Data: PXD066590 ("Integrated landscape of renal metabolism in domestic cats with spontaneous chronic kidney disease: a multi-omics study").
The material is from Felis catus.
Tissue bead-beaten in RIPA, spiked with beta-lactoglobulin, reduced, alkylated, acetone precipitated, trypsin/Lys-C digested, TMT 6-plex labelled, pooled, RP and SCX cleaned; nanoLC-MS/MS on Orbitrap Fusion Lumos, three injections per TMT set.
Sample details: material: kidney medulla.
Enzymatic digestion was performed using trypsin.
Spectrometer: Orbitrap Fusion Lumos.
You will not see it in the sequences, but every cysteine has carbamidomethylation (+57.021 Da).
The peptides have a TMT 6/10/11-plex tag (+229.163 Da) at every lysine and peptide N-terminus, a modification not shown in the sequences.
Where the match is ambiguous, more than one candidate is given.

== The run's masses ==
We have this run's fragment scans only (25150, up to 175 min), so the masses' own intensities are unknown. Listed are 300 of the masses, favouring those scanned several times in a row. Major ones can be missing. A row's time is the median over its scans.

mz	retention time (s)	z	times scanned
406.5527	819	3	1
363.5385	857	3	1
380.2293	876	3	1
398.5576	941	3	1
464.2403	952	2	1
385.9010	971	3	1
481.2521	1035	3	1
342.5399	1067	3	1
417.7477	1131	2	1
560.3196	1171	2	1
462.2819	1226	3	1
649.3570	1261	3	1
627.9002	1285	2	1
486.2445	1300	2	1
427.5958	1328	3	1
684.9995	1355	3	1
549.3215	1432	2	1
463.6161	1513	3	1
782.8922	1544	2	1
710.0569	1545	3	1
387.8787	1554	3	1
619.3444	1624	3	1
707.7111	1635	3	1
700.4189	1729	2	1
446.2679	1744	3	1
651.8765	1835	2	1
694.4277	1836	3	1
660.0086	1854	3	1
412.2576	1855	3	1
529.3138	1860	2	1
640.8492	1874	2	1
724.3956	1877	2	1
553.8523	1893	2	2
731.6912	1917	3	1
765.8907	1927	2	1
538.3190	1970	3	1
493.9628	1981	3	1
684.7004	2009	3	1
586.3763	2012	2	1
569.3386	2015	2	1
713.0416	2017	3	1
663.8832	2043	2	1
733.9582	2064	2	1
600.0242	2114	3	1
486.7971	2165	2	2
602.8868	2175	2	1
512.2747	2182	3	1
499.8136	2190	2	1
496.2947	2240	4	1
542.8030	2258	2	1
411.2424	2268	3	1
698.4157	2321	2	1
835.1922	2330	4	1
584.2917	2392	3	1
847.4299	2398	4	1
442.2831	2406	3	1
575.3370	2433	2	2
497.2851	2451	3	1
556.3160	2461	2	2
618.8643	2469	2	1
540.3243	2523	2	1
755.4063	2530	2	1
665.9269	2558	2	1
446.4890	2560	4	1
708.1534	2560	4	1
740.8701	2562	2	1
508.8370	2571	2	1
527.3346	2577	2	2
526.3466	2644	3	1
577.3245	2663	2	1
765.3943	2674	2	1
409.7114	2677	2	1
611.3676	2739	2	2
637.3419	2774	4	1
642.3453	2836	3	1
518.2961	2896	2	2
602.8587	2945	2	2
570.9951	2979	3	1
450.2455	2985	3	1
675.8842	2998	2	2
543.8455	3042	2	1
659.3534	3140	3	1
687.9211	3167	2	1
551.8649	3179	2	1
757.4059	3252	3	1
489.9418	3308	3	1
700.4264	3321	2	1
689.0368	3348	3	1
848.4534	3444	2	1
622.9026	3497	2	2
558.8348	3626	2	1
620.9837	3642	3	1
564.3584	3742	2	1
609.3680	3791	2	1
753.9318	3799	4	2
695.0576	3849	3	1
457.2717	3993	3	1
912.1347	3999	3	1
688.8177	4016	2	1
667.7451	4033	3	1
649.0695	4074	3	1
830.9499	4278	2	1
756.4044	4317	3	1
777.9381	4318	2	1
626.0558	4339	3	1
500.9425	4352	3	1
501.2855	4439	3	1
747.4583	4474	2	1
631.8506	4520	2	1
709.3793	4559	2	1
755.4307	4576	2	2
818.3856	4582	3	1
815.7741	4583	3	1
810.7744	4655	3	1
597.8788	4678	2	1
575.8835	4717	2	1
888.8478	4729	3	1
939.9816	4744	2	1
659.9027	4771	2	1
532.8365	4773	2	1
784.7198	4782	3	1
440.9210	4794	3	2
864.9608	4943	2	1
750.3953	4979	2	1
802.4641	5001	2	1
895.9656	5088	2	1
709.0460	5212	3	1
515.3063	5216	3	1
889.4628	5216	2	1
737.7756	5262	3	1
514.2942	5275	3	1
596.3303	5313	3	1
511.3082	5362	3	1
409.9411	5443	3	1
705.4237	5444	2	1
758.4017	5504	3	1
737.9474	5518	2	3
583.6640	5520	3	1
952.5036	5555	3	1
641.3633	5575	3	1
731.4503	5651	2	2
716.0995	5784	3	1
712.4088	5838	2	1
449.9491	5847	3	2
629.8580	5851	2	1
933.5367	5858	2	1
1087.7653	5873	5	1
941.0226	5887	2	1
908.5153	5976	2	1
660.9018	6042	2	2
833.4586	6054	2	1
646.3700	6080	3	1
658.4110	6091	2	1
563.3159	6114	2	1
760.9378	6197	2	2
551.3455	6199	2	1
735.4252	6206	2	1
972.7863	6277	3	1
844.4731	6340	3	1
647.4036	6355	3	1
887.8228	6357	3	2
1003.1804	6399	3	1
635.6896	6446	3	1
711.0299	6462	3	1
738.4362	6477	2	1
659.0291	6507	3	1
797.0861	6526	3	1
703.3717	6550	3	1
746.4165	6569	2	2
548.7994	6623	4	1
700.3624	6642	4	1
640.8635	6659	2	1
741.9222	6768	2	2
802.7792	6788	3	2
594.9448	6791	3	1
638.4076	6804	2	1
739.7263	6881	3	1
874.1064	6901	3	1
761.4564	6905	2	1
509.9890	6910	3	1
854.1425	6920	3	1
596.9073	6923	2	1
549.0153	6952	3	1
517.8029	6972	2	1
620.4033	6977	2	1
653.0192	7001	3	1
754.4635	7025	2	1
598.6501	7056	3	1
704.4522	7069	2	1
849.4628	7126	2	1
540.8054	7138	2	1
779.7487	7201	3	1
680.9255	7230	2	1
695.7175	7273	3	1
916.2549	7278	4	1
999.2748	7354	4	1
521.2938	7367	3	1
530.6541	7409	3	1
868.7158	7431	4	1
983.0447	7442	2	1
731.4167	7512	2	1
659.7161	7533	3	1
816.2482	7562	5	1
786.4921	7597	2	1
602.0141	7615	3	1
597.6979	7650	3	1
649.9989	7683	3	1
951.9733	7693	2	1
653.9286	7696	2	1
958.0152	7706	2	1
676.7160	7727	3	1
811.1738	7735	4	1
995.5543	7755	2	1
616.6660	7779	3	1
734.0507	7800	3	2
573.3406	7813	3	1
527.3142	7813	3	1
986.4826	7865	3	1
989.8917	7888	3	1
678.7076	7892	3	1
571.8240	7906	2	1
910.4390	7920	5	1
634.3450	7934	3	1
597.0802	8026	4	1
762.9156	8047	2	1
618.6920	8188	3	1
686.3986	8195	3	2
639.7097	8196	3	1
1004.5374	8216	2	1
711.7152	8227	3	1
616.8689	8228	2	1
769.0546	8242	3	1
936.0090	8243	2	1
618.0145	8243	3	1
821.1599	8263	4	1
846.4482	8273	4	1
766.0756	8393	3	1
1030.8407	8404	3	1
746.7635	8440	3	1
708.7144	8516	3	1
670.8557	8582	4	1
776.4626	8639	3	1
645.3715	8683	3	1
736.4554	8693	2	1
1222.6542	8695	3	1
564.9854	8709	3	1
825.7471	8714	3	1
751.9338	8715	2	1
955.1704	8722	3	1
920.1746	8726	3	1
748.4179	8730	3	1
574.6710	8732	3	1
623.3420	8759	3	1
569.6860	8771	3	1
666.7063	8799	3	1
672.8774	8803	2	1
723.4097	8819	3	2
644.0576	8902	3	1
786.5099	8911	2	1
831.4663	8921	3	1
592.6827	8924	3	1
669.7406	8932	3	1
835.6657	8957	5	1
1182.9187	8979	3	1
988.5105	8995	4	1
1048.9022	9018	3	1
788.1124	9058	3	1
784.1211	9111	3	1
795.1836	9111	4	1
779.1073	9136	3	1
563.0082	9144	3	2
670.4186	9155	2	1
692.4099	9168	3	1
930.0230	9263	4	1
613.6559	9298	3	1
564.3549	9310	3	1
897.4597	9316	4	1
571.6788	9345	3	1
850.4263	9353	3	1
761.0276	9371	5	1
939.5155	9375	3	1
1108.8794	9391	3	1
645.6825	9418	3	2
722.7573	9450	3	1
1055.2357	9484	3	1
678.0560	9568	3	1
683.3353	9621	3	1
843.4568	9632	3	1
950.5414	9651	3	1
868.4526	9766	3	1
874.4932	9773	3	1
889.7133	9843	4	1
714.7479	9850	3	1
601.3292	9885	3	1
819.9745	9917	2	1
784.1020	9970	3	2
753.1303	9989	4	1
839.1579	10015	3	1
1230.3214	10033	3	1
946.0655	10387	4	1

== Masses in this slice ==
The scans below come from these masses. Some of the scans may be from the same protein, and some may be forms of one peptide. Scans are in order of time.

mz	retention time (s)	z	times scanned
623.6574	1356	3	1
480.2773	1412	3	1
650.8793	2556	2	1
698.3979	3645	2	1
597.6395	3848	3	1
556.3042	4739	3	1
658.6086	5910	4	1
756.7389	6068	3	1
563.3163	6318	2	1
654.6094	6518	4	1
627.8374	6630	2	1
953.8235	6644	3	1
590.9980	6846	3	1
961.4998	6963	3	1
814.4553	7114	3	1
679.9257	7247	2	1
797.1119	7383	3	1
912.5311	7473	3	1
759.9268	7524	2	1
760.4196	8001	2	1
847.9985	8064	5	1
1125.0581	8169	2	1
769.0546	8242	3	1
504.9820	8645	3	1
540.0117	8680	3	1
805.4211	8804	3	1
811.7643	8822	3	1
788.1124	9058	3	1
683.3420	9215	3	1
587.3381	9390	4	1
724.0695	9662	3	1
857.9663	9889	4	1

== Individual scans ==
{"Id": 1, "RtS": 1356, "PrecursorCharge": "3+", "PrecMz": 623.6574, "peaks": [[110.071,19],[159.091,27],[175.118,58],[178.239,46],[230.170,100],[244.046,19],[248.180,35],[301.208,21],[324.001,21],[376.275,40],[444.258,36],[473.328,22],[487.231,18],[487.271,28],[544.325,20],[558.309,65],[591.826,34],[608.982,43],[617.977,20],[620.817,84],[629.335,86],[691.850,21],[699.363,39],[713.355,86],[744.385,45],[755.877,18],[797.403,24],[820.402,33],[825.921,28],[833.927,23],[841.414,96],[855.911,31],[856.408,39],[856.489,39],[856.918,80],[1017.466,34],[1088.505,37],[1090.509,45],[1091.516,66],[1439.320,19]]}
Candidates:
* EQAWQRPDGQPATR [99%]
From: Heparan sulfate proteoglycan 2 (HSPG2, A0ABI8AJ26)
Ion assignments: 159.091 [imm(W)], 175.118 [y1], 230.170 [whole tag], 444.258 [y4], 487.271 [b2], 558.309 [b3], 617.977 [precursor-NH3^3], 620.817 [b8^2], 629.335 [y6], 691.850 [y12^2], 713.355 [b10^2], 744.385 [b4], 755.877 [y13^2], 797.403 [b12^2], 841.414 [y8]

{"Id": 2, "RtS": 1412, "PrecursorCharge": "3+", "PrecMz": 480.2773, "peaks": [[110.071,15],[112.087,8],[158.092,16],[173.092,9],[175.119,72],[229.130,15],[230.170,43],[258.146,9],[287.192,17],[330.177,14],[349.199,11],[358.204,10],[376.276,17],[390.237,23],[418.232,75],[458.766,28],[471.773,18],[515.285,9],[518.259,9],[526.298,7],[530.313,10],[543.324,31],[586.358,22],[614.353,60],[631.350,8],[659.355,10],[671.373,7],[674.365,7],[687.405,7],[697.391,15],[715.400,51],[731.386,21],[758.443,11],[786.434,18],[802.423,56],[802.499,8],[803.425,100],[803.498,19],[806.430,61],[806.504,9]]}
Candidates:
* NGNVTVIQAHR via the M+1 peak [30%]
From: VWFA domain-containing protein (ITGA2, A0ABI7XWL7), if the peptide is right
Ion assignments: 110.071 [imm(H)], 112.087 [imm(R-NH3)], 158.092 [y1-NH3], 175.119 [y1], 230.170 [whole tag], 515.285 [b3], 614.353 [b4], 697.391 [b5-H2O], 715.400 [b5]

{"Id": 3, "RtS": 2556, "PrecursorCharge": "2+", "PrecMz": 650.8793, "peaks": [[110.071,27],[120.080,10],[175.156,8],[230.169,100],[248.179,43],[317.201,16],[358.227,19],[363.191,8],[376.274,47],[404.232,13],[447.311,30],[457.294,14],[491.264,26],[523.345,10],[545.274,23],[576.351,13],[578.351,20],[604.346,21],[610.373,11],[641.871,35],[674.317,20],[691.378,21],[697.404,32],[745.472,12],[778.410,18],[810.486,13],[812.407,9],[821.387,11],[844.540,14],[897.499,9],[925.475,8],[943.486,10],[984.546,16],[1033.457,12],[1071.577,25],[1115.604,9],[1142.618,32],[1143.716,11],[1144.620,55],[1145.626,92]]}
Candidates:
* SSSISSFK [99%]
From: Lymphocyte cytosolic protein 1 (LCP1, A0ABI7ZKA3)
Ion assignments: 120.080 [imm(F)], 230.169 [whole tag], 317.201 [b1], 376.274 [y1], 404.232 [b2], 491.264 [b3], 523.345 [y2], 576.351 [a4], 604.346 [b4], 610.373 [y3], 641.871 [precursor-H2O^2], 691.378 [b5], 697.404 [y4], 778.410 [b6], 810.486 [y5], 925.475 [b7], 984.546 [y7]

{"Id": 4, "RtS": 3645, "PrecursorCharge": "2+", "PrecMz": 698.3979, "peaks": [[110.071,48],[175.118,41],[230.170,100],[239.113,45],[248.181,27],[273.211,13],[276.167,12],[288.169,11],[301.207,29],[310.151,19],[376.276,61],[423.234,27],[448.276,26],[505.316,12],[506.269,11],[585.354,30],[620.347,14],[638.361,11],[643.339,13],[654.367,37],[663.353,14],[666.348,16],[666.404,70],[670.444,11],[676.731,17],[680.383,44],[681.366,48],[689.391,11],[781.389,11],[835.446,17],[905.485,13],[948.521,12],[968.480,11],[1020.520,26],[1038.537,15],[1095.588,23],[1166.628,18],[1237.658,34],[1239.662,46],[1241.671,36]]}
Candidates: no confident match

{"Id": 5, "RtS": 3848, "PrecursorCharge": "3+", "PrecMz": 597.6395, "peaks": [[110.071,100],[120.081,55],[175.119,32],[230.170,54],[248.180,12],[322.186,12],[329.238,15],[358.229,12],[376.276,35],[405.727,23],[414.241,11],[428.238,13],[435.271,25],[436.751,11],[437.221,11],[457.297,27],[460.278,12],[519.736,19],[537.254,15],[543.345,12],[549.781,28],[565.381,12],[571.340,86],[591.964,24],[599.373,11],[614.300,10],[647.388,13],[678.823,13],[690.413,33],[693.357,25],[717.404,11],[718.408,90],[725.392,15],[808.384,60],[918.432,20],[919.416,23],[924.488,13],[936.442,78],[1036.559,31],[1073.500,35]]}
Candidates:
* VQNFHQDEELFR [99%]
From: phytanoyl-CoA dioxygenase (PHYH, A0ABI7XLP3)
Ion assignments: 110.071 [imm(H)], 120.081 [imm(F)], 175.119 [y1], 230.170 [whole tag], 322.186 [y2], 329.238 [b1], 428.238 [b5^2], 435.271 [y3], 457.297 [b2], 537.254 [y8^2], 543.345 [a3], 549.781 [b7^2], 571.340 [b3], 591.964 [precursor-NH3^3], 614.300 [b8^2], 678.823 [b9^2], 690.413 [a4], 693.357 [y5], 718.408 [b4], 808.384 [y6], 918.432 [y7-H2O], 919.416 [y7-NH3], 936.442 [y7], 1073.500 [y8]

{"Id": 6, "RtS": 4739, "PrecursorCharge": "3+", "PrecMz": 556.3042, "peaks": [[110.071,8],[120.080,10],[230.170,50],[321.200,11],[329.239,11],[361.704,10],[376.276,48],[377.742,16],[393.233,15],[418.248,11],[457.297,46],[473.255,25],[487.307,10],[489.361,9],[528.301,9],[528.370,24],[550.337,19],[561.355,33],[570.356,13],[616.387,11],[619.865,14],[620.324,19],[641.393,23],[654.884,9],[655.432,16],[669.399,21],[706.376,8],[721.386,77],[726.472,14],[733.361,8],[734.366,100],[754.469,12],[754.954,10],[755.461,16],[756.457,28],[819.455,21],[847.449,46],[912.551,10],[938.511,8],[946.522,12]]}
Candidates:
* NEFNLVCGQK [99%]
From: Major facilitator superfamily (MFS) profile domain-containing protein (SLC22A13, A0ABI7WP16)
Ion assignments: 120.080 [imm(F)], 230.170 [whole tag], 376.276 [y1], 473.255 [b2], 487.307 [y2-NH3], 561.355 [y3], 620.324 [b3], 706.376 [a4], 721.386 [y4], 734.366 [b4], 819.455 [a5], 847.449 [b5], 946.522 [b6]

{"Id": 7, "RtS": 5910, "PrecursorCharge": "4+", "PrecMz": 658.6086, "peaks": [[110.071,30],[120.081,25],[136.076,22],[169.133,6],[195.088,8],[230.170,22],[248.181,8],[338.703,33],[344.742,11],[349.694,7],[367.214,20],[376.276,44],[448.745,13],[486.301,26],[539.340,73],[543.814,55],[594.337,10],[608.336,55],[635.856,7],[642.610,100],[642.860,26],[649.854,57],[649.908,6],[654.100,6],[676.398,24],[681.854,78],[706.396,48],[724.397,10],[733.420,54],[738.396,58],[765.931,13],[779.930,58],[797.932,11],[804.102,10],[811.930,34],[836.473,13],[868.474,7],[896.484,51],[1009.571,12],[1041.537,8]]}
Candidates:
* TKPADDEM[+15.9949]LFIYGHYK [99%]
From: Acyl-CoA-binding protein (REEP5, A0ABI7WN12)
Ion assignments: 110.071 [imm(H)], 120.081 [imm(F)], 136.076 [imm(Y)], 195.088 [internal GH], 230.170 [whole tag], 338.703 [y3^2], 344.742 [b2^2], 367.214 [y4^2], 376.276 [y1], 448.745 [y5^2], 486.301 [b5^2], 539.340 [y2], 543.814 [b6^2], 608.336 [b7^2], 642.610 [precursor-CH4SO^4], 642.860 [precursor-CH4SO^4 M+1], 654.100 [precursor-H2O^4], 676.398 [y3], 681.854 [b8^2], 733.420 [y4], 738.396 [b9^2], 811.930 [b10^2], 868.474 [b11^2], 896.484 [y5], 1009.571 [y6]

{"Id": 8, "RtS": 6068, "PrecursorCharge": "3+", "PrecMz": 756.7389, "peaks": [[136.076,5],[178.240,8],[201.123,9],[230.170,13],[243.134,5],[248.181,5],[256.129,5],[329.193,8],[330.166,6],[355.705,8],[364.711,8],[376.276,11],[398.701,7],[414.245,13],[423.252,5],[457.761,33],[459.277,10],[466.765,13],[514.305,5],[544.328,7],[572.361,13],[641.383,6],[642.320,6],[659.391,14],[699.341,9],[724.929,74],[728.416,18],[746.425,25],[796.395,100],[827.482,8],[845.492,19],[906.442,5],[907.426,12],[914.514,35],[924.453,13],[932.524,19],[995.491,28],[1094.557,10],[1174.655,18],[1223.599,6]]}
Candidates:
* AASISSVSLEVAQPGPSEGPR [99%]
From: Heparan sulfate proteoglycan 2 (HSPG2, A0ABI8AJ26)
Ion assignments: 201.123 [internal SI], 230.170 [whole tag], 243.134 [internal LE], 329.193 [y3], 330.166 [internal SLE], 398.701 [y8^2], 459.277 [b3], 572.361 [b4], 641.383 [b5-H2O], 642.320 [y6], 659.391 [b5], 699.341 [y7], 728.416 [b6-H2O], 746.425 [b6], 796.395 [y8], 827.482 [b7-H2O], 845.492 [b7], 906.442 [y9-H2O], 907.426 [y9-NH3], 914.514 [b8-H2O], 924.453 [y9], 932.524 [b8], 995.491 [y10], 1094.557 [y11], 1174.655 [b10], 1223.599 [y12]

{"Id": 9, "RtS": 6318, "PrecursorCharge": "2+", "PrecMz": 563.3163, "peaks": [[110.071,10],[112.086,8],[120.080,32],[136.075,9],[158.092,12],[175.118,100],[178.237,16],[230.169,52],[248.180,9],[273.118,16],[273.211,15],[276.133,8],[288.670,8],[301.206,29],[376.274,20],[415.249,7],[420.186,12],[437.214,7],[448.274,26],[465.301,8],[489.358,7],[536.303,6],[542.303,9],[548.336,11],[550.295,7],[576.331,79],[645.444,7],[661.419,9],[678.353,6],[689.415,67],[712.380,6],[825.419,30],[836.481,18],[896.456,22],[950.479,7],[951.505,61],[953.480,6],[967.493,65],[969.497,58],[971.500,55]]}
Candidates:
* AFQLFDR [99%]
From: EF-hand domain-containing protein (MYL6B, A0ABI7ZUK0)
Ion assignments: 112.086 [imm(R-NH3)], 120.080 [imm(F)], 158.092 [y1-NH3], 175.118 [y1], 230.169 [whole tag], 273.118 [y2-NH3], 273.211 [a1], 276.133 [internal FQ], 301.206 [b1], 420.186 [y3-NH3], 437.214 [y3], 448.274 [b2], 548.336 [a3], 550.295 [y4], 576.331 [b3], 661.419 [a4], 678.353 [y5], 689.415 [b4], 825.419 [y6], 836.481 [b5], 951.505 [b6]

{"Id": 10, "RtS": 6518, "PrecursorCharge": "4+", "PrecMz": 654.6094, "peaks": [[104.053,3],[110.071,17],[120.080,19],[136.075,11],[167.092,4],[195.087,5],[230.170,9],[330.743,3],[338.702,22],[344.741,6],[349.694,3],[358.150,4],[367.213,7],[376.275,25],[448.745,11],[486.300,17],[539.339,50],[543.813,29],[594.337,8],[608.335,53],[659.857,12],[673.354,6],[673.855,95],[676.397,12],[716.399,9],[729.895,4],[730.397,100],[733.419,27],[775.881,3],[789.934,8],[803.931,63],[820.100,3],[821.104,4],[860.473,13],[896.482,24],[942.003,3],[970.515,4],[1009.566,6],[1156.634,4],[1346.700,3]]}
Compared with scan 7, the neutral mass is about 16.00 Da lighter. Shared peaks include that scan's y2, y3, y3^2, y4, y4^2, y5, y5^2 and y6. Shifted by that mass, divided by the ion's charge: scan 7's b8^2 to 673.855, b9^2 to 730.397, b10^2 to 803.931, b11^2 to 860.473.
Candidates:
* TKPADDEMLFIYGHYK [99%]
From: Acyl-CoA-binding protein (REEP5, A0ABI7WN12)
Ion assignments: 104.053 [imm(M)], 110.071 [imm(H)], 120.080 [imm(F)], 136.075 [imm(Y)], 167.092 [internal GH-CO], 195.087 [internal GH], 230.170 [whole tag], 338.702 [y3^2], 344.741 [b2^2], 358.150 [internal YGH], 367.213 [y4^2], 376.275 [y1], 448.745 [y5^2], 486.300 [b5^2], 539.339 [y2], 543.813 [b6^2], 608.335 [b7^2], 673.855 [b8^2], 676.397 [y3], 716.399 [y4-NH3], 730.397 [b9^2], 733.419 [y4], 803.931 [b10^2], 860.473 [b11^2], 896.482 [y5], 942.003 [b12^2], 970.515 [b13^2], 1009.566 [y6], 1156.634 [y7], 1346.700 [b8]

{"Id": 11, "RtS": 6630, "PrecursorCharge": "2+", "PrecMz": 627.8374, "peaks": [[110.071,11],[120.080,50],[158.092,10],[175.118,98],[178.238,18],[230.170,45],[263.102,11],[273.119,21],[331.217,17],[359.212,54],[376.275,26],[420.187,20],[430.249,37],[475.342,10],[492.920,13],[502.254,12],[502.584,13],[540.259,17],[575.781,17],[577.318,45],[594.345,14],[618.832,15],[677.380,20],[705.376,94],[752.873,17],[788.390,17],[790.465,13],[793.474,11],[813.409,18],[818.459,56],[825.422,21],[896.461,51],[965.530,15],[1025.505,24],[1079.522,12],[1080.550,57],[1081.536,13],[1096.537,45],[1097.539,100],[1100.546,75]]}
Compared with scan 9, the neutral mass is about 129.04 Da heavier. The peaks in common include that scan's y1 and y6. Moved by the same mass: scan 9's b1 to 430.249 (b2 here), b2 to 577.318 (b3 here), b3 to 705.376 (b4 here), b4 to 818.459 (b5 here), b5 to 965.530 (b6 here).
Candidates:
* EAFQLFDR [99%]
From: EF-hand domain-containing protein (MYL6B, A0ABI7ZUK0)
Ion assignments: 120.080 [imm(F)], 158.092 [y1-NH3], 175.118 [y1], 230.170 [whole tag], 263.102 [internal FD], 273.119 [y2-NH3], 331.217 [a1], 359.212 [b1], 420.187 [y3-NH3], 430.249 [b2], 577.318 [b3], 618.832 [precursor-H2O^2], 677.380 [a4], 705.376 [b4], 790.465 [a5], 818.459 [b5], 825.422 [y6], 896.461 [y7], 965.530 [b6], 1080.550 [b7]

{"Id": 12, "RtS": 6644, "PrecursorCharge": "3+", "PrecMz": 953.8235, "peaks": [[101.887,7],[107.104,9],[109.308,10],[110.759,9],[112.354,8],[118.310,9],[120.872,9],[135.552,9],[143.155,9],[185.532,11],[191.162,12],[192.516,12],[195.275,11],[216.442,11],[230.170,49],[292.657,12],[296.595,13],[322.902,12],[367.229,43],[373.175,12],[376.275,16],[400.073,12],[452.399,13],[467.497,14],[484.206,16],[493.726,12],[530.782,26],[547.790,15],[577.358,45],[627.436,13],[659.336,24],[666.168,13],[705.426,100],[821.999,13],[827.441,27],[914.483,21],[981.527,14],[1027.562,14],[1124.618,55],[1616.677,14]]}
Candidates:
* HPLQPEEQEVGFDPLSSYSNK [99%]
From: Rab-GAP TBC domain-containing protein (TBC1D5, A0ABI7YW13)
Ion assignments: 230.170 [whole tag], 367.229 [b1], 376.275 [y1], 484.206 [internal QPEE], 530.782 [b7^2], 577.358 [b3], 659.336 [b9^2], 705.426 [b4], 827.441 [y5], 914.483 [y6], 1027.562 [y7], 1124.618 [y8]

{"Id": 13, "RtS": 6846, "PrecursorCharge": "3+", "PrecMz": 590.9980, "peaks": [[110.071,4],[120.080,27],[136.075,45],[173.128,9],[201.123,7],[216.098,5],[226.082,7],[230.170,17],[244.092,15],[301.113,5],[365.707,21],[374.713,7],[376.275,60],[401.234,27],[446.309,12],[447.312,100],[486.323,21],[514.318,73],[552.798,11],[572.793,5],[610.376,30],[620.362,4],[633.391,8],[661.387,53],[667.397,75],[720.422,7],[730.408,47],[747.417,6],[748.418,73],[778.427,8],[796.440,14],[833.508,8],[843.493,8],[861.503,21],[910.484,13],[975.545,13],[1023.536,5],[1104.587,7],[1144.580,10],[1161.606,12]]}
Candidates:
* GNIFSLNEGYAK [99%]
From: Fructose-1,6-bisphosphatase 1 (FBP1, A0ABI7WF20)
Ion assignments: 120.080 [imm(F)], 136.075 [imm(Y)], 173.128 [internal SL-CO], 201.123 [internal SL], 216.098 [internal NE-CO], 226.082 [internal NE-H2O], 230.170 [whole tag], 244.092 [internal NE], 301.113 [internal NEG], 376.275 [y1], 401.234 [b2], 447.312 [y2], 486.323 [a3], 514.318 [b3], 610.376 [y3], 633.391 [a4], 661.387 [b4], 667.397 [y4], 720.422 [a5], 730.408 [b5-H2O], 748.418 [b5], 778.427 [y5-H2O], 796.440 [y5], 833.508 [a6], 843.493 [b6-H2O], 861.503 [b6], 910.484 [y6], 975.545 [b7], 1104.587 [b8], 1144.580 [b9-NH3], 1161.606 [b9]

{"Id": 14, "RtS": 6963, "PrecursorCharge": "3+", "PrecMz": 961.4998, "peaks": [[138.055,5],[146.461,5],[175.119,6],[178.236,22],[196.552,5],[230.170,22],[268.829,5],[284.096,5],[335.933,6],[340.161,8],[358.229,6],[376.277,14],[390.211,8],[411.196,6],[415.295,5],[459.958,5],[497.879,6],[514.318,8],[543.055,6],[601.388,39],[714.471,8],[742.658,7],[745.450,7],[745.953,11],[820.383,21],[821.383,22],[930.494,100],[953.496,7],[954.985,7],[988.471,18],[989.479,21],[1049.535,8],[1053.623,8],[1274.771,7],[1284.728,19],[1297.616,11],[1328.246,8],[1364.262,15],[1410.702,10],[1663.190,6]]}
Candidates:
* CSATGNPAPTLEWTGGPGGQLPQK [90%]
From: Heparan sulfate proteoglycan 2 (HSPG2, A0ABI8AJ26)
Ion assignments: 230.170 [whole tag], 340.161 [internal GNPA], 376.277 [y1], 601.388 [y3], 714.471 [y4], 820.383 [b6], 821.383 [b6 M+1], 988.471 [b8], 989.479 [b8 M+1], 1053.623 [y8], 1410.702 [b12-H2O]

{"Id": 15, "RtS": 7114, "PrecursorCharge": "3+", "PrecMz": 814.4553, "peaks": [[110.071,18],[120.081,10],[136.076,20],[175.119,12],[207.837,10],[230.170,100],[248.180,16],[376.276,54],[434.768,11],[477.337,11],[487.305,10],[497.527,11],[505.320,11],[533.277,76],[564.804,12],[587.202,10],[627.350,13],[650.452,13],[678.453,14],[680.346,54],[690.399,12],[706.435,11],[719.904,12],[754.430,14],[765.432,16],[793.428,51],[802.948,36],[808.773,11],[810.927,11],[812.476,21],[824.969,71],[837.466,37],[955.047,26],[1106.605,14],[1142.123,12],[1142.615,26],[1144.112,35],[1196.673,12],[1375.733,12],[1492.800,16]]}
Candidates:
* STDFIPIKEDFGQEK [99%]
From: Microtubule associated protein 1B (MAP1B, A0ABI7Y8G7)
Ion assignments: 120.081 [imm(F)], 230.170 [whole tag], 376.276 [y1], 487.305 [y2-H2O], 505.320 [y2], 533.277 [b3], 680.346 [b4], 690.399 [y4], 719.904 [y8^2], 765.432 [a5], 793.428 [b5], 802.948 [b10^2], 808.773 [precursor-NH3^3], 812.476 [internal PIKED], 824.969 [y10^2], 837.466 [y5], 955.047 [y12^2]

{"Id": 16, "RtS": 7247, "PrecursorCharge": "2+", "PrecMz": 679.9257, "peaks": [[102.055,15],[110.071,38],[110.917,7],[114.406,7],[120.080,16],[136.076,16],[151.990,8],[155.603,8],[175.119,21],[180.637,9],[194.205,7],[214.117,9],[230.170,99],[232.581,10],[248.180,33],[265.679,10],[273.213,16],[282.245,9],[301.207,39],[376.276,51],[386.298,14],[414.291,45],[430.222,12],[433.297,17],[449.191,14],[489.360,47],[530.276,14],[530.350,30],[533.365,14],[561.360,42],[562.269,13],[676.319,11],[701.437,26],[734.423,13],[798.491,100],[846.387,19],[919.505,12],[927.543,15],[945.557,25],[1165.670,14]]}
Candidates:
* ALFPPDLK [99%]
From: PNPLA domain-containing protein (MMP23B, A0ABI7YDC0)
Ion assignments: 120.080 [imm(F)], 230.170 [whole tag], 273.213 [a1], 301.207 [b1], 376.276 [y1], 386.298 [a2], 414.291 [b2], 489.360 [y2], 533.365 [a3], 561.360 [b3], 701.437 [y4], 798.491 [y5], 927.543 [y6-H2O], 945.557 [y6]

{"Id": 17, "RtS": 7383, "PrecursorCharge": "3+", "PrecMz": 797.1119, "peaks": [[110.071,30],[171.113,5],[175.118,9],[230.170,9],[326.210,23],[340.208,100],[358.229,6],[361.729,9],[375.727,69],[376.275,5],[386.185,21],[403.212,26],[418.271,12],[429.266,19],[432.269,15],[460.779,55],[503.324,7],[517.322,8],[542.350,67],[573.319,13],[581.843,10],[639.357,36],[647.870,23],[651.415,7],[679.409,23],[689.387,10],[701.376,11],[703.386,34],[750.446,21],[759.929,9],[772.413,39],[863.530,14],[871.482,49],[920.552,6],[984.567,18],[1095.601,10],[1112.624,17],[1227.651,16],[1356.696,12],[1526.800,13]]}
Candidates:
* QALHAIGLEDQIVAQGIPMR [99%]
From: Kynurenine 3-monooxygenase (KMO, A0ABI7WF44)
Ion assignments: 110.071 [imm(H)], 171.113 [internal IG], 175.118 [y1], 230.170 [whole tag], 340.208 [b4^2], 358.229 [b1], 375.727 [b5^2], 386.185 [y3-NH3], 403.212 [y3], 429.266 [b2], 432.269 [b6^2], 460.779 [b7^2], 517.322 [b8^2], 542.350 [b3], 573.319 [y5], 581.843 [b9^2], 639.357 [b10^2], 651.415 [a4], 679.409 [b4], 701.376 [y6], 703.386 [b11^2], 750.446 [b5], 759.929 [b12^2], 772.413 [y7], 863.530 [b6], 871.482 [y8], 920.552 [b7], 984.567 [y9], 1095.601 [y10-NH3], 1112.624 [y10], 1227.651 [y11], 1356.696 [y12], 1526.800 [y14]

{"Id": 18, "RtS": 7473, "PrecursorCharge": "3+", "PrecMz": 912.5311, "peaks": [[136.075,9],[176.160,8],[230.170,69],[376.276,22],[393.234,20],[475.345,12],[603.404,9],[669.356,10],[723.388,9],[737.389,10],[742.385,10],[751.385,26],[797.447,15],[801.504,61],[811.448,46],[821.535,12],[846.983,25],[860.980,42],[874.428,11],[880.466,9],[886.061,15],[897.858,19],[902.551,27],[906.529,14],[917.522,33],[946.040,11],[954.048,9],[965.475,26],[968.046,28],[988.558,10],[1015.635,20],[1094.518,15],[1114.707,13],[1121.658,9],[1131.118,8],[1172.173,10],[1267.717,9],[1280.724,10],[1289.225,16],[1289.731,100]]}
Candidates:
* YTGAEVDELGKVLTPTQVK [99%]
From: Phosphatidylethanolamine-binding protein 1 (PEBP1, A0ABI7Z938)
Ion assignments: 136.075 [imm(Y)], 230.170 [whole tag], 376.276 [y1], 393.234 [b1], 475.345 [y2], 603.404 [y3], 723.388 [a5], 751.385 [b5], 801.504 [y5], 811.448 [b11^2], 821.535 [y11^2], 860.980 [b12^2], 886.061 [y12^2], 902.551 [y6], 906.529 [precursor-H2O^3], 917.522 [b13^2], 965.475 [b7], 968.046 [b14^2], 1015.635 [y7], 1094.518 [b8], 1114.707 [y8], 1121.658 [y17^2], 1131.118 [b17^2], 1172.173 [y18^2]

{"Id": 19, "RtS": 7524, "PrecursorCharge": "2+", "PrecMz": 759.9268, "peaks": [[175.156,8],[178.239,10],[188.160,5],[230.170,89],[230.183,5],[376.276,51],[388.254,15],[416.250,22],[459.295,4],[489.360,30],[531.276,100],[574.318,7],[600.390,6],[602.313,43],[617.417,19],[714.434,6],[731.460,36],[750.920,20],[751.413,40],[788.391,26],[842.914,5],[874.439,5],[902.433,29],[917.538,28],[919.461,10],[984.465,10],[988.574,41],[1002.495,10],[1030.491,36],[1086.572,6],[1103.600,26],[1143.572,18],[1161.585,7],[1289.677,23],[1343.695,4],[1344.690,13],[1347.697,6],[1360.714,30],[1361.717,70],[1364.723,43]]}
Candidates:
* WDAWNQLK [99%]
From: Acyl-CoA-binding protein (REEP5, A0ABI7WN12)
Ion assignments: 230.170 [whole tag], 376.276 [y1], 388.254 [a1], 416.250 [b1], 489.360 [y2], 531.276 [b2], 574.318 [a3], 600.390 [y3-NH3], 602.313 [b3], 617.417 [y3], 714.434 [y4-NH3], 731.460 [y4], 750.920 [precursor-H2O^2], 751.413 [precursor-NH3^2], 788.391 [b4], 874.439 [a5], 902.433 [b5], 917.538 [y5], 988.574 [y6], 1002.495 [a6], 1030.491 [b6], 1086.572 [y7-NH3], 1103.600 [y7], 1143.572 [b7]

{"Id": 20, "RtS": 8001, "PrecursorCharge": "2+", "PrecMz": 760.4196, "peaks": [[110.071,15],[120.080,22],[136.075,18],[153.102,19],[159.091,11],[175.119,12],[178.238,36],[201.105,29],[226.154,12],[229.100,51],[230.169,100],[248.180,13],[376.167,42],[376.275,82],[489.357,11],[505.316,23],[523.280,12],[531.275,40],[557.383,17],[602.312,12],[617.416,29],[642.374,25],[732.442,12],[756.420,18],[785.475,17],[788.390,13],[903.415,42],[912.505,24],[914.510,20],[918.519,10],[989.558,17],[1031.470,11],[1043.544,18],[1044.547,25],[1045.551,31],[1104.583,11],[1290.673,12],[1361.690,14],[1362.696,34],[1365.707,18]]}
Against scan 19, the neutral mass is about 0.99 Da heavier. Recurring here: scan 19's b2, b3, b4, y1, y2 and y3. Moved by the same mass: that scan's b5 to 903.415, b6 to 1031.470, y4 to 732.442, y5 to 918.519, y6 to 989.558.
Candidates:
* WDAWN[+0.9840]QLK [99%]
From: Acyl-CoA-binding protein (REEP5, A0ABI7WN12)
Ion assignments: 159.091 [imm(W)], 230.169 [whole tag], 376.275 [y1], 489.357 [y2], 531.275 [b2], 602.312 [b3], 617.416 [y3], 732.442 [y4], 788.390 [b4], 903.415 [b5], 918.519 [y5], 989.558 [y6], 1031.470 [b6], 1104.583 [y7]

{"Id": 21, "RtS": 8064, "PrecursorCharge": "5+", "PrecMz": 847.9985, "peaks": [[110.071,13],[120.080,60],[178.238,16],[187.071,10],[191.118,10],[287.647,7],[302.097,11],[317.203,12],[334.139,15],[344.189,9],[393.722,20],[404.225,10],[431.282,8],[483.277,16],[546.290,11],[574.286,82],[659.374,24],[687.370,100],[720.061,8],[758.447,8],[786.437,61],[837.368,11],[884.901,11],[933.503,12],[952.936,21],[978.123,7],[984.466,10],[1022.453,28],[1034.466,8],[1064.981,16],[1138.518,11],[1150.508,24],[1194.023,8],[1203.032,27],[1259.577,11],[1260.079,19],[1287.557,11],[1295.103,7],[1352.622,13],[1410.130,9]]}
Candidates:
* SPCIVFADADLDNAIEFSHHGLFYHQGQCCIAASR [90%]
From: Aldehyde dehydrogenase domain-containing protein (ALDH1A1, A0ABI7Y9T4)
Ion assignments: 110.071 [imm(H)], 120.080 [imm(F)], 187.071 [internal AD], 302.097 [internal DAD], 317.203 [b1], 334.139 [internal FAD], 404.225 [y4], 546.290 [a3], 574.286 [b3], 659.374 [a4], 687.370 [b4], 758.447 [a5], 786.437 [b5], 837.368 [y7], 933.503 [b6], 952.936 [y16^2], 1022.453 [y9], 1064.981 [y18^2], 1138.518 [y19^2], 1150.508 [y10], 1194.023 [y20-H2O^2], 1203.032 [y20^2], 1259.577 [y21^2], 1260.079 [y21^2 M+1], 1287.557 [y11], 1295.103 [y22^2]

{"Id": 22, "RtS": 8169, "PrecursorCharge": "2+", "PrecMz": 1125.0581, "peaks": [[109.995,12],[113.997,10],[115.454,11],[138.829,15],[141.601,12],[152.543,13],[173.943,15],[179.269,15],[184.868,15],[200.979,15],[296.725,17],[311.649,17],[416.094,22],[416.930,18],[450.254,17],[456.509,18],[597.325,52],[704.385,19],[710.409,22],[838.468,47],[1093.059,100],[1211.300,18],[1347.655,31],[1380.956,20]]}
Candidates:
* GYFIQPTVFSNVTDEM[+15.9949]R [90%]
From: Aldehyde dehydrogenase domain-containing protein (ALDH1A1, A0ABI7Y9T4)
Ion assignments: 450.254 [b2], 597.325 [b3], 710.409 [b4], 838.468 [b5], 1093.059 [precursor-CH4SO^2], 1347.655 [y12-CH4SO]

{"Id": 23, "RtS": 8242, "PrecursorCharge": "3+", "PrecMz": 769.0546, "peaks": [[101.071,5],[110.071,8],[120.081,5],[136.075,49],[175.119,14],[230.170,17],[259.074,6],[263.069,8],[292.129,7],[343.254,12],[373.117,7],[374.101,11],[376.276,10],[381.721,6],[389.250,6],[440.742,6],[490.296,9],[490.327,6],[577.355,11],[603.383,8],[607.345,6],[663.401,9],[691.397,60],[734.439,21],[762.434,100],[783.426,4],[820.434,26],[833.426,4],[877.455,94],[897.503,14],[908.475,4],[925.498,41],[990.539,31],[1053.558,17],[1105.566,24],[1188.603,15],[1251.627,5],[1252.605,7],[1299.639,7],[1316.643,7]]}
Candidates:
* LFSNAYQM[+15.9949]DLGGCITTLR [99%]
From: Aldehyde dehydrogenase domain-containing protein (ALDH1A1, A0ABI7Y9T4)
Ion assignments: 101.071 [imm(Q)], 120.081 [imm(F)], 136.075 [imm(Y)], 175.119 [y1], 230.170 [whole tag], 263.069 [internal M[+15.9949]D], 292.129 [internal YQ], 343.254 [b1], 389.250 [y3], 490.296 [y4], 490.327 [b2], 577.355 [b3], 603.383 [y5], 663.401 [a4], 691.397 [b4], 734.439 [a5], 762.434 [b5], 820.434 [y7], 877.455 [y8], 897.503 [a6], 908.475 [b6-NH3], 925.498 [b6], 990.539 [y9], 1053.558 [b7], 1105.566 [y10], 1188.603 [y11-CH4SO], 1251.627 [b9-CH4SO], 1252.605 [y11]

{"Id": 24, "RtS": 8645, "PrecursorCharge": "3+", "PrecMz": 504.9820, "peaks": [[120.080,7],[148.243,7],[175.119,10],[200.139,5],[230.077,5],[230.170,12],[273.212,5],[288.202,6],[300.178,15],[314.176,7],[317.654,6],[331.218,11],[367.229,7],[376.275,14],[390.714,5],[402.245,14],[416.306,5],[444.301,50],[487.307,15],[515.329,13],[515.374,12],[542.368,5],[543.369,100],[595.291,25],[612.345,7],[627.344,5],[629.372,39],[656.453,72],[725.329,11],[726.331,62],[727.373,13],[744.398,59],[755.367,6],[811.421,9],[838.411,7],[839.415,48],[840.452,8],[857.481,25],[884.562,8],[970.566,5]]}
Candidates:
* TLVLLDNLNLR [99%]
From: Dolichyl-diphosphooligosaccharide--protein glycosyltransferase 48 kDa subunit (DDOST, A0ABI7ZZP4)
Ion assignments: 175.119 [y1], 230.077 [internal DN], 230.170 [whole tag], 288.202 [y2], 331.218 [b1], 402.245 [y3], 416.306 [a2], 444.301 [b2], 515.329 [y4], 515.374 [a3], 543.369 [b3], 612.345 [y5-NH3], 629.372 [y5], 656.453 [b4], 727.373 [y6-NH3], 744.398 [y6], 840.452 [y7-NH3], 857.481 [y7], 884.562 [b6], 970.566 [y8]

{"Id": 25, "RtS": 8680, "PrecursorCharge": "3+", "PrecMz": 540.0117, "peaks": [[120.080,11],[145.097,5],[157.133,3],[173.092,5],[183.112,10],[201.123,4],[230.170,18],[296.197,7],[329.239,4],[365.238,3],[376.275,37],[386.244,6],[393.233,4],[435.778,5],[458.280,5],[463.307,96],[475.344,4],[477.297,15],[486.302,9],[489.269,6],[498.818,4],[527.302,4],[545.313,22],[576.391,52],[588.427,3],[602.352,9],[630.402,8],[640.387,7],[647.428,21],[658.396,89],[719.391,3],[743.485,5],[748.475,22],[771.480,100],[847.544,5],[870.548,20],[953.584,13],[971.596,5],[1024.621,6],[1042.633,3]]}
Candidates:
* VESLLVTAISK [99%]
From: RNA helicase (DHX15, A0ABI7YXM1)
Ion assignments: 145.097 [internal TA-CO], 173.092 [internal TA], 183.112 [internal SL-H2O], 201.123 [internal SL], 230.170 [whole tag], 329.239 [b1], 376.275 [y1], 458.280 [b2], 463.307 [y2], 527.302 [b3-H2O], 545.313 [b3], 576.391 [y3], 630.402 [y4-NH3], 640.387 [b4-H2O], 647.428 [y4], 658.396 [b4], 743.485 [a5], 748.475 [y5], 771.480 [b5], 847.544 [y6], 870.548 [b6], 953.584 [b7-H2O], 971.596 [b7], 1024.621 [b8-H2O], 1042.633 [b8]

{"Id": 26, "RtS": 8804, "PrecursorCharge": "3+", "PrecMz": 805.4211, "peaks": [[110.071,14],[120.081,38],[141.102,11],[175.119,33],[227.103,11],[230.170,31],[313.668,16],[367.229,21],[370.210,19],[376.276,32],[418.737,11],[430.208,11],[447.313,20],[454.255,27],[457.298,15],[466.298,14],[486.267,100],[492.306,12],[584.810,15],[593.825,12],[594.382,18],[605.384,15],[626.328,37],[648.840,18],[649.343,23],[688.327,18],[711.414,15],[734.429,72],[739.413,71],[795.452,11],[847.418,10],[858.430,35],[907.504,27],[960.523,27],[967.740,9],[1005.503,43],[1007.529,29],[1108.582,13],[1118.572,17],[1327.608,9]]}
Candidates:
* HVCLPAFNQLFGLSDPVDR [99%]
From: PPM-type phosphatase domain-containing protein (PPM1F, A0ABI8A8B7)
Ion assignments: 110.071 [imm(H)], 120.081 [imm(F)], 175.119 [y1], 230.170 [whole tag], 313.668 [b3^2], 367.229 [b1], 370.210 [b4^2], 418.737 [b5^2], 430.208 [internal PAFN], 454.255 [b6^2], 466.298 [b2], 486.267 [y4], 584.810 [b8^2], 626.328 [b3], 648.840 [b9^2], 649.343 [b9^2 M+1], 688.327 [y6], 711.414 [a4], 739.413 [b4], 858.430 [y8], 907.504 [b6], 1005.503 [y9]

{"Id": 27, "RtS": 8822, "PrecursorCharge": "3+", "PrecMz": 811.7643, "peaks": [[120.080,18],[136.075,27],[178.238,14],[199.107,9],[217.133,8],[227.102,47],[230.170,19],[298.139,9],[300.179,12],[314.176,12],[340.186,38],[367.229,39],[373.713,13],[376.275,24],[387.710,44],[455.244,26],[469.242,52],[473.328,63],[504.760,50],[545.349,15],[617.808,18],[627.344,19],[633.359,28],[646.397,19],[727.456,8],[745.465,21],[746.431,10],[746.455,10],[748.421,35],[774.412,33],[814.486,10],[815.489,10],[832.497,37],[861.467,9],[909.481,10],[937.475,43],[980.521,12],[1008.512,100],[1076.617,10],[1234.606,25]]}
Candidates:
* TTITVSPFFGEYDICPK [99%]
From: PNPLA domain-containing protein (MMP23B, A0ABI7YDC0)
Ion assignments: 120.080 [imm(F)], 136.075 [imm(Y)], 230.170 [whole tag], 376.275 [y1], 473.328 [y2], 545.349 [b3], 633.359 [y3], 646.397 [b4], 727.456 [b5-H2O], 745.465 [b5], 814.486 [b6-H2O], 815.489 [b6-H2O M+1], 832.497 [b6], 861.467 [y5], 1076.617 [b8]

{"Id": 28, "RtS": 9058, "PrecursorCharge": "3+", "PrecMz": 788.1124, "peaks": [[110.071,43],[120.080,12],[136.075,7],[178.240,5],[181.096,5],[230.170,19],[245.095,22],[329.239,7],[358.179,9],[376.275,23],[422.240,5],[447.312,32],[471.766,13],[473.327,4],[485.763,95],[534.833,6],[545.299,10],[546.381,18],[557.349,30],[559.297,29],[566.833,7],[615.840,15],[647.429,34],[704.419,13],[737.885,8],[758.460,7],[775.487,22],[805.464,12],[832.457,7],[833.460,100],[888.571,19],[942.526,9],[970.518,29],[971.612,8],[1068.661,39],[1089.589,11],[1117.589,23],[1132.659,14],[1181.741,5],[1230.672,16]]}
Candidates:
* VLDFEHFLPM[+15.9949]LQTVAK [99%]
From: EF-hand domain-containing protein (MYL6B, A0ABI7ZUK0)
Ion assignments: 110.071 [imm(H)], 120.080 [imm(F)], 230.170 [whole tag], 245.095 [internal PM[+15.9949]], 329.239 [b1], 358.179 [internal LPM[+15.9949]], 376.275 [y1], 447.312 [y2], 485.763 [b6^2], 534.833 [y8-CH4SO^2], 546.381 [y3], 557.349 [b3], 559.297 [b7^2], 566.833 [y8^2], 615.840 [b8^2], 647.429 [y4], 704.419 [b4], 737.885 [b10^2], 758.460 [y5-NH3], 775.487 [y5], 805.464 [a5], 833.460 [b5], 888.571 [y6], 942.526 [a6], 970.518 [b6], 971.612 [y7-CH4SO], 1068.661 [y8-CH4SO], 1089.589 [a7], 1117.589 [b7], 1132.659 [y8], 1181.741 [y9-CH4SO], 1230.672 [b8]

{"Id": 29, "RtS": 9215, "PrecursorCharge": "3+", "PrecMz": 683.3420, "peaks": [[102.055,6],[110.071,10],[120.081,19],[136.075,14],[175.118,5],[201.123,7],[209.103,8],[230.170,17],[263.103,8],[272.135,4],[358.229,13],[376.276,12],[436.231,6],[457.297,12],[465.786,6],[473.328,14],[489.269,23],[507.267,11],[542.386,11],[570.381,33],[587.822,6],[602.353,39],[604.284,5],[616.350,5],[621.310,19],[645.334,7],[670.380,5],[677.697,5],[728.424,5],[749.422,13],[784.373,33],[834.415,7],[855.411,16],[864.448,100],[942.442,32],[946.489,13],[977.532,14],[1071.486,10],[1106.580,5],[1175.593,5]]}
Candidates:
* QMLFDLESAYNAFNR [99%]
From: Vacuolar protein sorting-associated protein 28 homolog (TCP11L2, A0ABI7VT40)
Ion assignments: 102.055 [imm(E)], 120.081 [imm(F)], 136.075 [imm(Y)], 175.118 [y1], 230.170 [whole tag], 263.103 [internal FD], 272.135 [y2-NH3], 358.229 [b1], 436.231 [y3], 489.269 [b2], 507.267 [y4], 602.353 [b3], 604.284 [y5-NH3], 621.310 [y5], 749.422 [b4], 784.373 [y6], 855.411 [y7], 864.448 [b5], 942.442 [y8], 977.532 [b6], 1071.486 [y9], 1106.580 [b7], 1175.593 [b8-H2O]

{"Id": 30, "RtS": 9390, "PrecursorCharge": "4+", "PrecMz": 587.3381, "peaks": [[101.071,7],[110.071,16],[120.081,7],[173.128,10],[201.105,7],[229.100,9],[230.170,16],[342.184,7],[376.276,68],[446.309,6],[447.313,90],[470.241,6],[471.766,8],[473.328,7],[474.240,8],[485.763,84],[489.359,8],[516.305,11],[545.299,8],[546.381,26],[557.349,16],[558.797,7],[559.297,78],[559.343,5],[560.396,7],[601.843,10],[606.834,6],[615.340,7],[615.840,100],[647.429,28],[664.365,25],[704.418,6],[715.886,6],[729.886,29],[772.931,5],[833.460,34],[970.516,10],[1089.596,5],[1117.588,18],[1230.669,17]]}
Compared with scan 28, the neutral mass is about 15.99 Da lighter. The peaks in common include scan 28's b7, b7^2, b8, b8^2, y1, y2, y3 and y4. Moved by the same mass, divided by the ion's charge: scan 28's b10^2 to 729.886.
Candidates:
* VLDFEHFLPMLQTVAK [99%]
From: EF-hand domain-containing protein (MYL6B, A0ABI7ZUK0)
Ion assignments: 101.071 [imm(Q)], 110.071 [imm(H)], 120.081 [imm(F)], 201.105 [internal PM-CO], 229.100 [internal PM], 230.170 [whole tag], 342.184 [internal LPM], 376.276 [y1], 447.313 [y2], 470.241 [internal PMLQ], 474.240 [internal MLQT], 485.763 [b6^2], 546.381 [y3], 557.349 [b3], 559.297 [b7^2], 606.834 [b8-H2O^2], 615.840 [b8^2], 647.429 [y4], 664.365 [b9^2], 704.418 [b4], 729.886 [b10^2], 833.460 [b5], 970.516 [b6], 1089.596 [a7], 1117.588 [b7], 1230.669 [b8]

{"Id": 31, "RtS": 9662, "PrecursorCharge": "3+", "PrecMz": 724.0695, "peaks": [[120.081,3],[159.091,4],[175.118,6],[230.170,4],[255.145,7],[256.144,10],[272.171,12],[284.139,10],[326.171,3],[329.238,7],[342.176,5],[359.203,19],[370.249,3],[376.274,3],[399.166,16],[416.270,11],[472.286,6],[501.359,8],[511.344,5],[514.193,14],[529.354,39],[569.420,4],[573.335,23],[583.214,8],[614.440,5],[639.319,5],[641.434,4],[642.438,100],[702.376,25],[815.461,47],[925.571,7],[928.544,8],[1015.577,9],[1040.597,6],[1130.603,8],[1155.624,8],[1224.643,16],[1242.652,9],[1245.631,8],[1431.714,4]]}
Candidates:
* VSILPWDDSILETLSPR [99%]
From: PNPLA domain-containing protein (MMP23B, A0ABI7YDC0)
Ion assignments: 159.091 [imm(W)], 175.118 [y1], 230.170 [whole tag], 255.145 [y2-NH3], 256.144 [internal PW-CO], 272.171 [y2], 284.139 [internal PW], 329.238 [b1], 342.176 [y3-NH3], 359.203 [y3], 399.166 [internal PWD], 416.270 [b2], 472.286 [y4], 501.359 [a3], 511.344 [b3-H2O], 514.193 [internal PWDD], 529.354 [b3], 573.335 [y5], 614.440 [a4], 642.438 [b4], 702.376 [y6], 815.461 [y7], 925.571 [b6], 928.544 [y8], 1015.577 [y9], 1040.597 [b7], 1130.603 [y10], 1155.624 [b8], 1224.643 [b9-H2O], 1242.652 [b9], 1245.631 [y11], 1431.714 [y12]

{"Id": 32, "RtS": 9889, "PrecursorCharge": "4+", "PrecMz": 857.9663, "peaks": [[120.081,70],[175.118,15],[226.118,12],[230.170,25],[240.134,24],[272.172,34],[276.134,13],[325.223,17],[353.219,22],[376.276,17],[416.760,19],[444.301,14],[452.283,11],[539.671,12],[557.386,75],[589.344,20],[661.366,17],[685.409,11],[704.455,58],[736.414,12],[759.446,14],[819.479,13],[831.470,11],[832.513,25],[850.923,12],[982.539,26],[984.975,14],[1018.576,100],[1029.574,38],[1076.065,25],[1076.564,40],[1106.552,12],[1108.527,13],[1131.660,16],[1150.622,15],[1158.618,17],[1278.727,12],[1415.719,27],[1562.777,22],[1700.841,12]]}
Candidates:
* LTLFQADLFPAALVHFGAEEPTGLFLEPR [99%]
From: UBX domain-containing protein (ASPSCR1, A0ABI7Y2P0)
Ion assignments: 120.081 [imm(F)], 175.118 [y1], 230.170 [whole tag], 240.134 [internal PAA], 272.172 [y2], 276.134 [internal FQ], 353.219 [internal PAAL], 444.301 [b2], 452.283 [internal PAALV], 557.386 [b3], 589.344 [internal PAALVH], 661.366 [y5], 704.455 [b4], 831.470 [y7], 832.513 [b5], 1018.576 [b7], 1029.574 [y9], 1076.065 [y20^2], 1076.564 [y20^2 M+1], 1131.660 [b8], 1158.618 [y10], 1278.727 [b9], 1415.719 [y13], 1562.777 [y14]

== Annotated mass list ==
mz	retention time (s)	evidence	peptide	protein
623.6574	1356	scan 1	EQAWQRPDGQPATR	HSPG2
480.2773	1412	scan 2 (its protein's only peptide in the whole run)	NGNVTVIQAHR via the M+1 peak (only a guess)	ITGA2, if the peptide is right (rests on one peptide)
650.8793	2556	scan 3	SSSISSFK	LCP1
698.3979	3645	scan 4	unlabelled	-
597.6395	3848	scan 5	VQNFHQDEELFR	PHYH
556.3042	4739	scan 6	NEFNLVCGQK	SLC22A13
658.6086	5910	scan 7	TKPADDEM[+15.9949]LFIYGHYK	REEP5
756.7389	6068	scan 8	AASISSVSLEVAQPGPSEGPR	HSPG2
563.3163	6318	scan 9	AFQLFDR	MYL6B
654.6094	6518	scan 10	TKPADDEMLFIYGHYK	REEP5
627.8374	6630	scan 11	EAFQLFDR	MYL6B
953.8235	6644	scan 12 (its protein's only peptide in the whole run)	HPLQPEEQEVGFDPLSSYSNK	TBC1D5 (rests on one peptide)
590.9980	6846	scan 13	GNIFSLNEGYAK	FBP1
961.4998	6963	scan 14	CSATGNPAPTLEWTGGPGGQLPQK	HSPG2
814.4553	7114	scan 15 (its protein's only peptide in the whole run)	STDFIPIKEDFGQEK	MAP1B (rests on one peptide)
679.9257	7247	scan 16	ALFPPDLK	MMP23B
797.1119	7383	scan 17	QALHAIGLEDQIVAQGIPMR	KMO
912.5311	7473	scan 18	YTGAEVDELGKVLTPTQVK	PEBP1
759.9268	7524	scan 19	WDAWNQLK	REEP5
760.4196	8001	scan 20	WDAWN[+0.9840]QLK	REEP5
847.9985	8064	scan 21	SPCIVFADADLDNAIEFSHHGLFYHQGQCCIAASR	ALDH1A1
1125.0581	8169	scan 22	GYFIQPTVFSNVTDEM[+15.9949]R	ALDH1A1
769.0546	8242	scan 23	LFSNAYQM[+15.9949]DLGGCITTLR	ALDH1A1
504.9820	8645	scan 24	TLVLLDNLNLR	DDOST
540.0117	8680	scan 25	VESLLVTAISK	DHX15
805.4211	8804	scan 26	HVCLPAFNQLFGLSDPVDR	PPM1F
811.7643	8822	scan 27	TTITVSPFFGEYDICPK	MMP23B
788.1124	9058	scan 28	VLDFEHFLPM[+15.9949]LQTVAK	MYL6B
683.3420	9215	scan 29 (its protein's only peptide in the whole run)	QMLFDLESAYNAFNR	TCP11L2 (rests on one peptide)
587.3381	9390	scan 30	VLDFEHFLPMLQTVAK	MYL6B
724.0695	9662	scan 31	VSILPWDDSILETLSPR	MMP23B
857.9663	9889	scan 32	LTLFQADLFPAALVHFGAEEPTGLFLEPR	ASPSCR1

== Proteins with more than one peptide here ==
- Scans 1, 8 and 14: 3 peptides of Heparan sulfate proteoglycan 2 (HSPG2, A0ABI8AJ26). These scans cover residues 1056-1069, 1498-1518 and 1882-1905 of its 4402 residues.
- Scans 7, 10, 19 and 20: 2 peptides of Acyl-CoA-binding protein (REEP5, A0ABI7WN12). These scans cover residues 108-123 and 146-153 of its 177 residues.
- Scans 9, 11, 28 and 30: 3 peptides of EF-hand domain-containing protein (MYL6B, A0ABI7ZUK0). These scans cover residues 14-21 and 64-79 of its 161 residues.
- Scans 16, 27 and 31: 3 peptides of PNPLA domain-containing protein (MMP23B, A0ABI7YDC0). These scans cover residues 320-336, 365-372 and 445-461 of its 596 residues.
- Scans 21, 22 and 23: 3 peptides of Aldehyde dehydrogenase domain-containing protein (ALDH1A1, A0ABI7Y9T4). These scans cover residues 114-131, 274-308 and 379-395 of its 501 residues.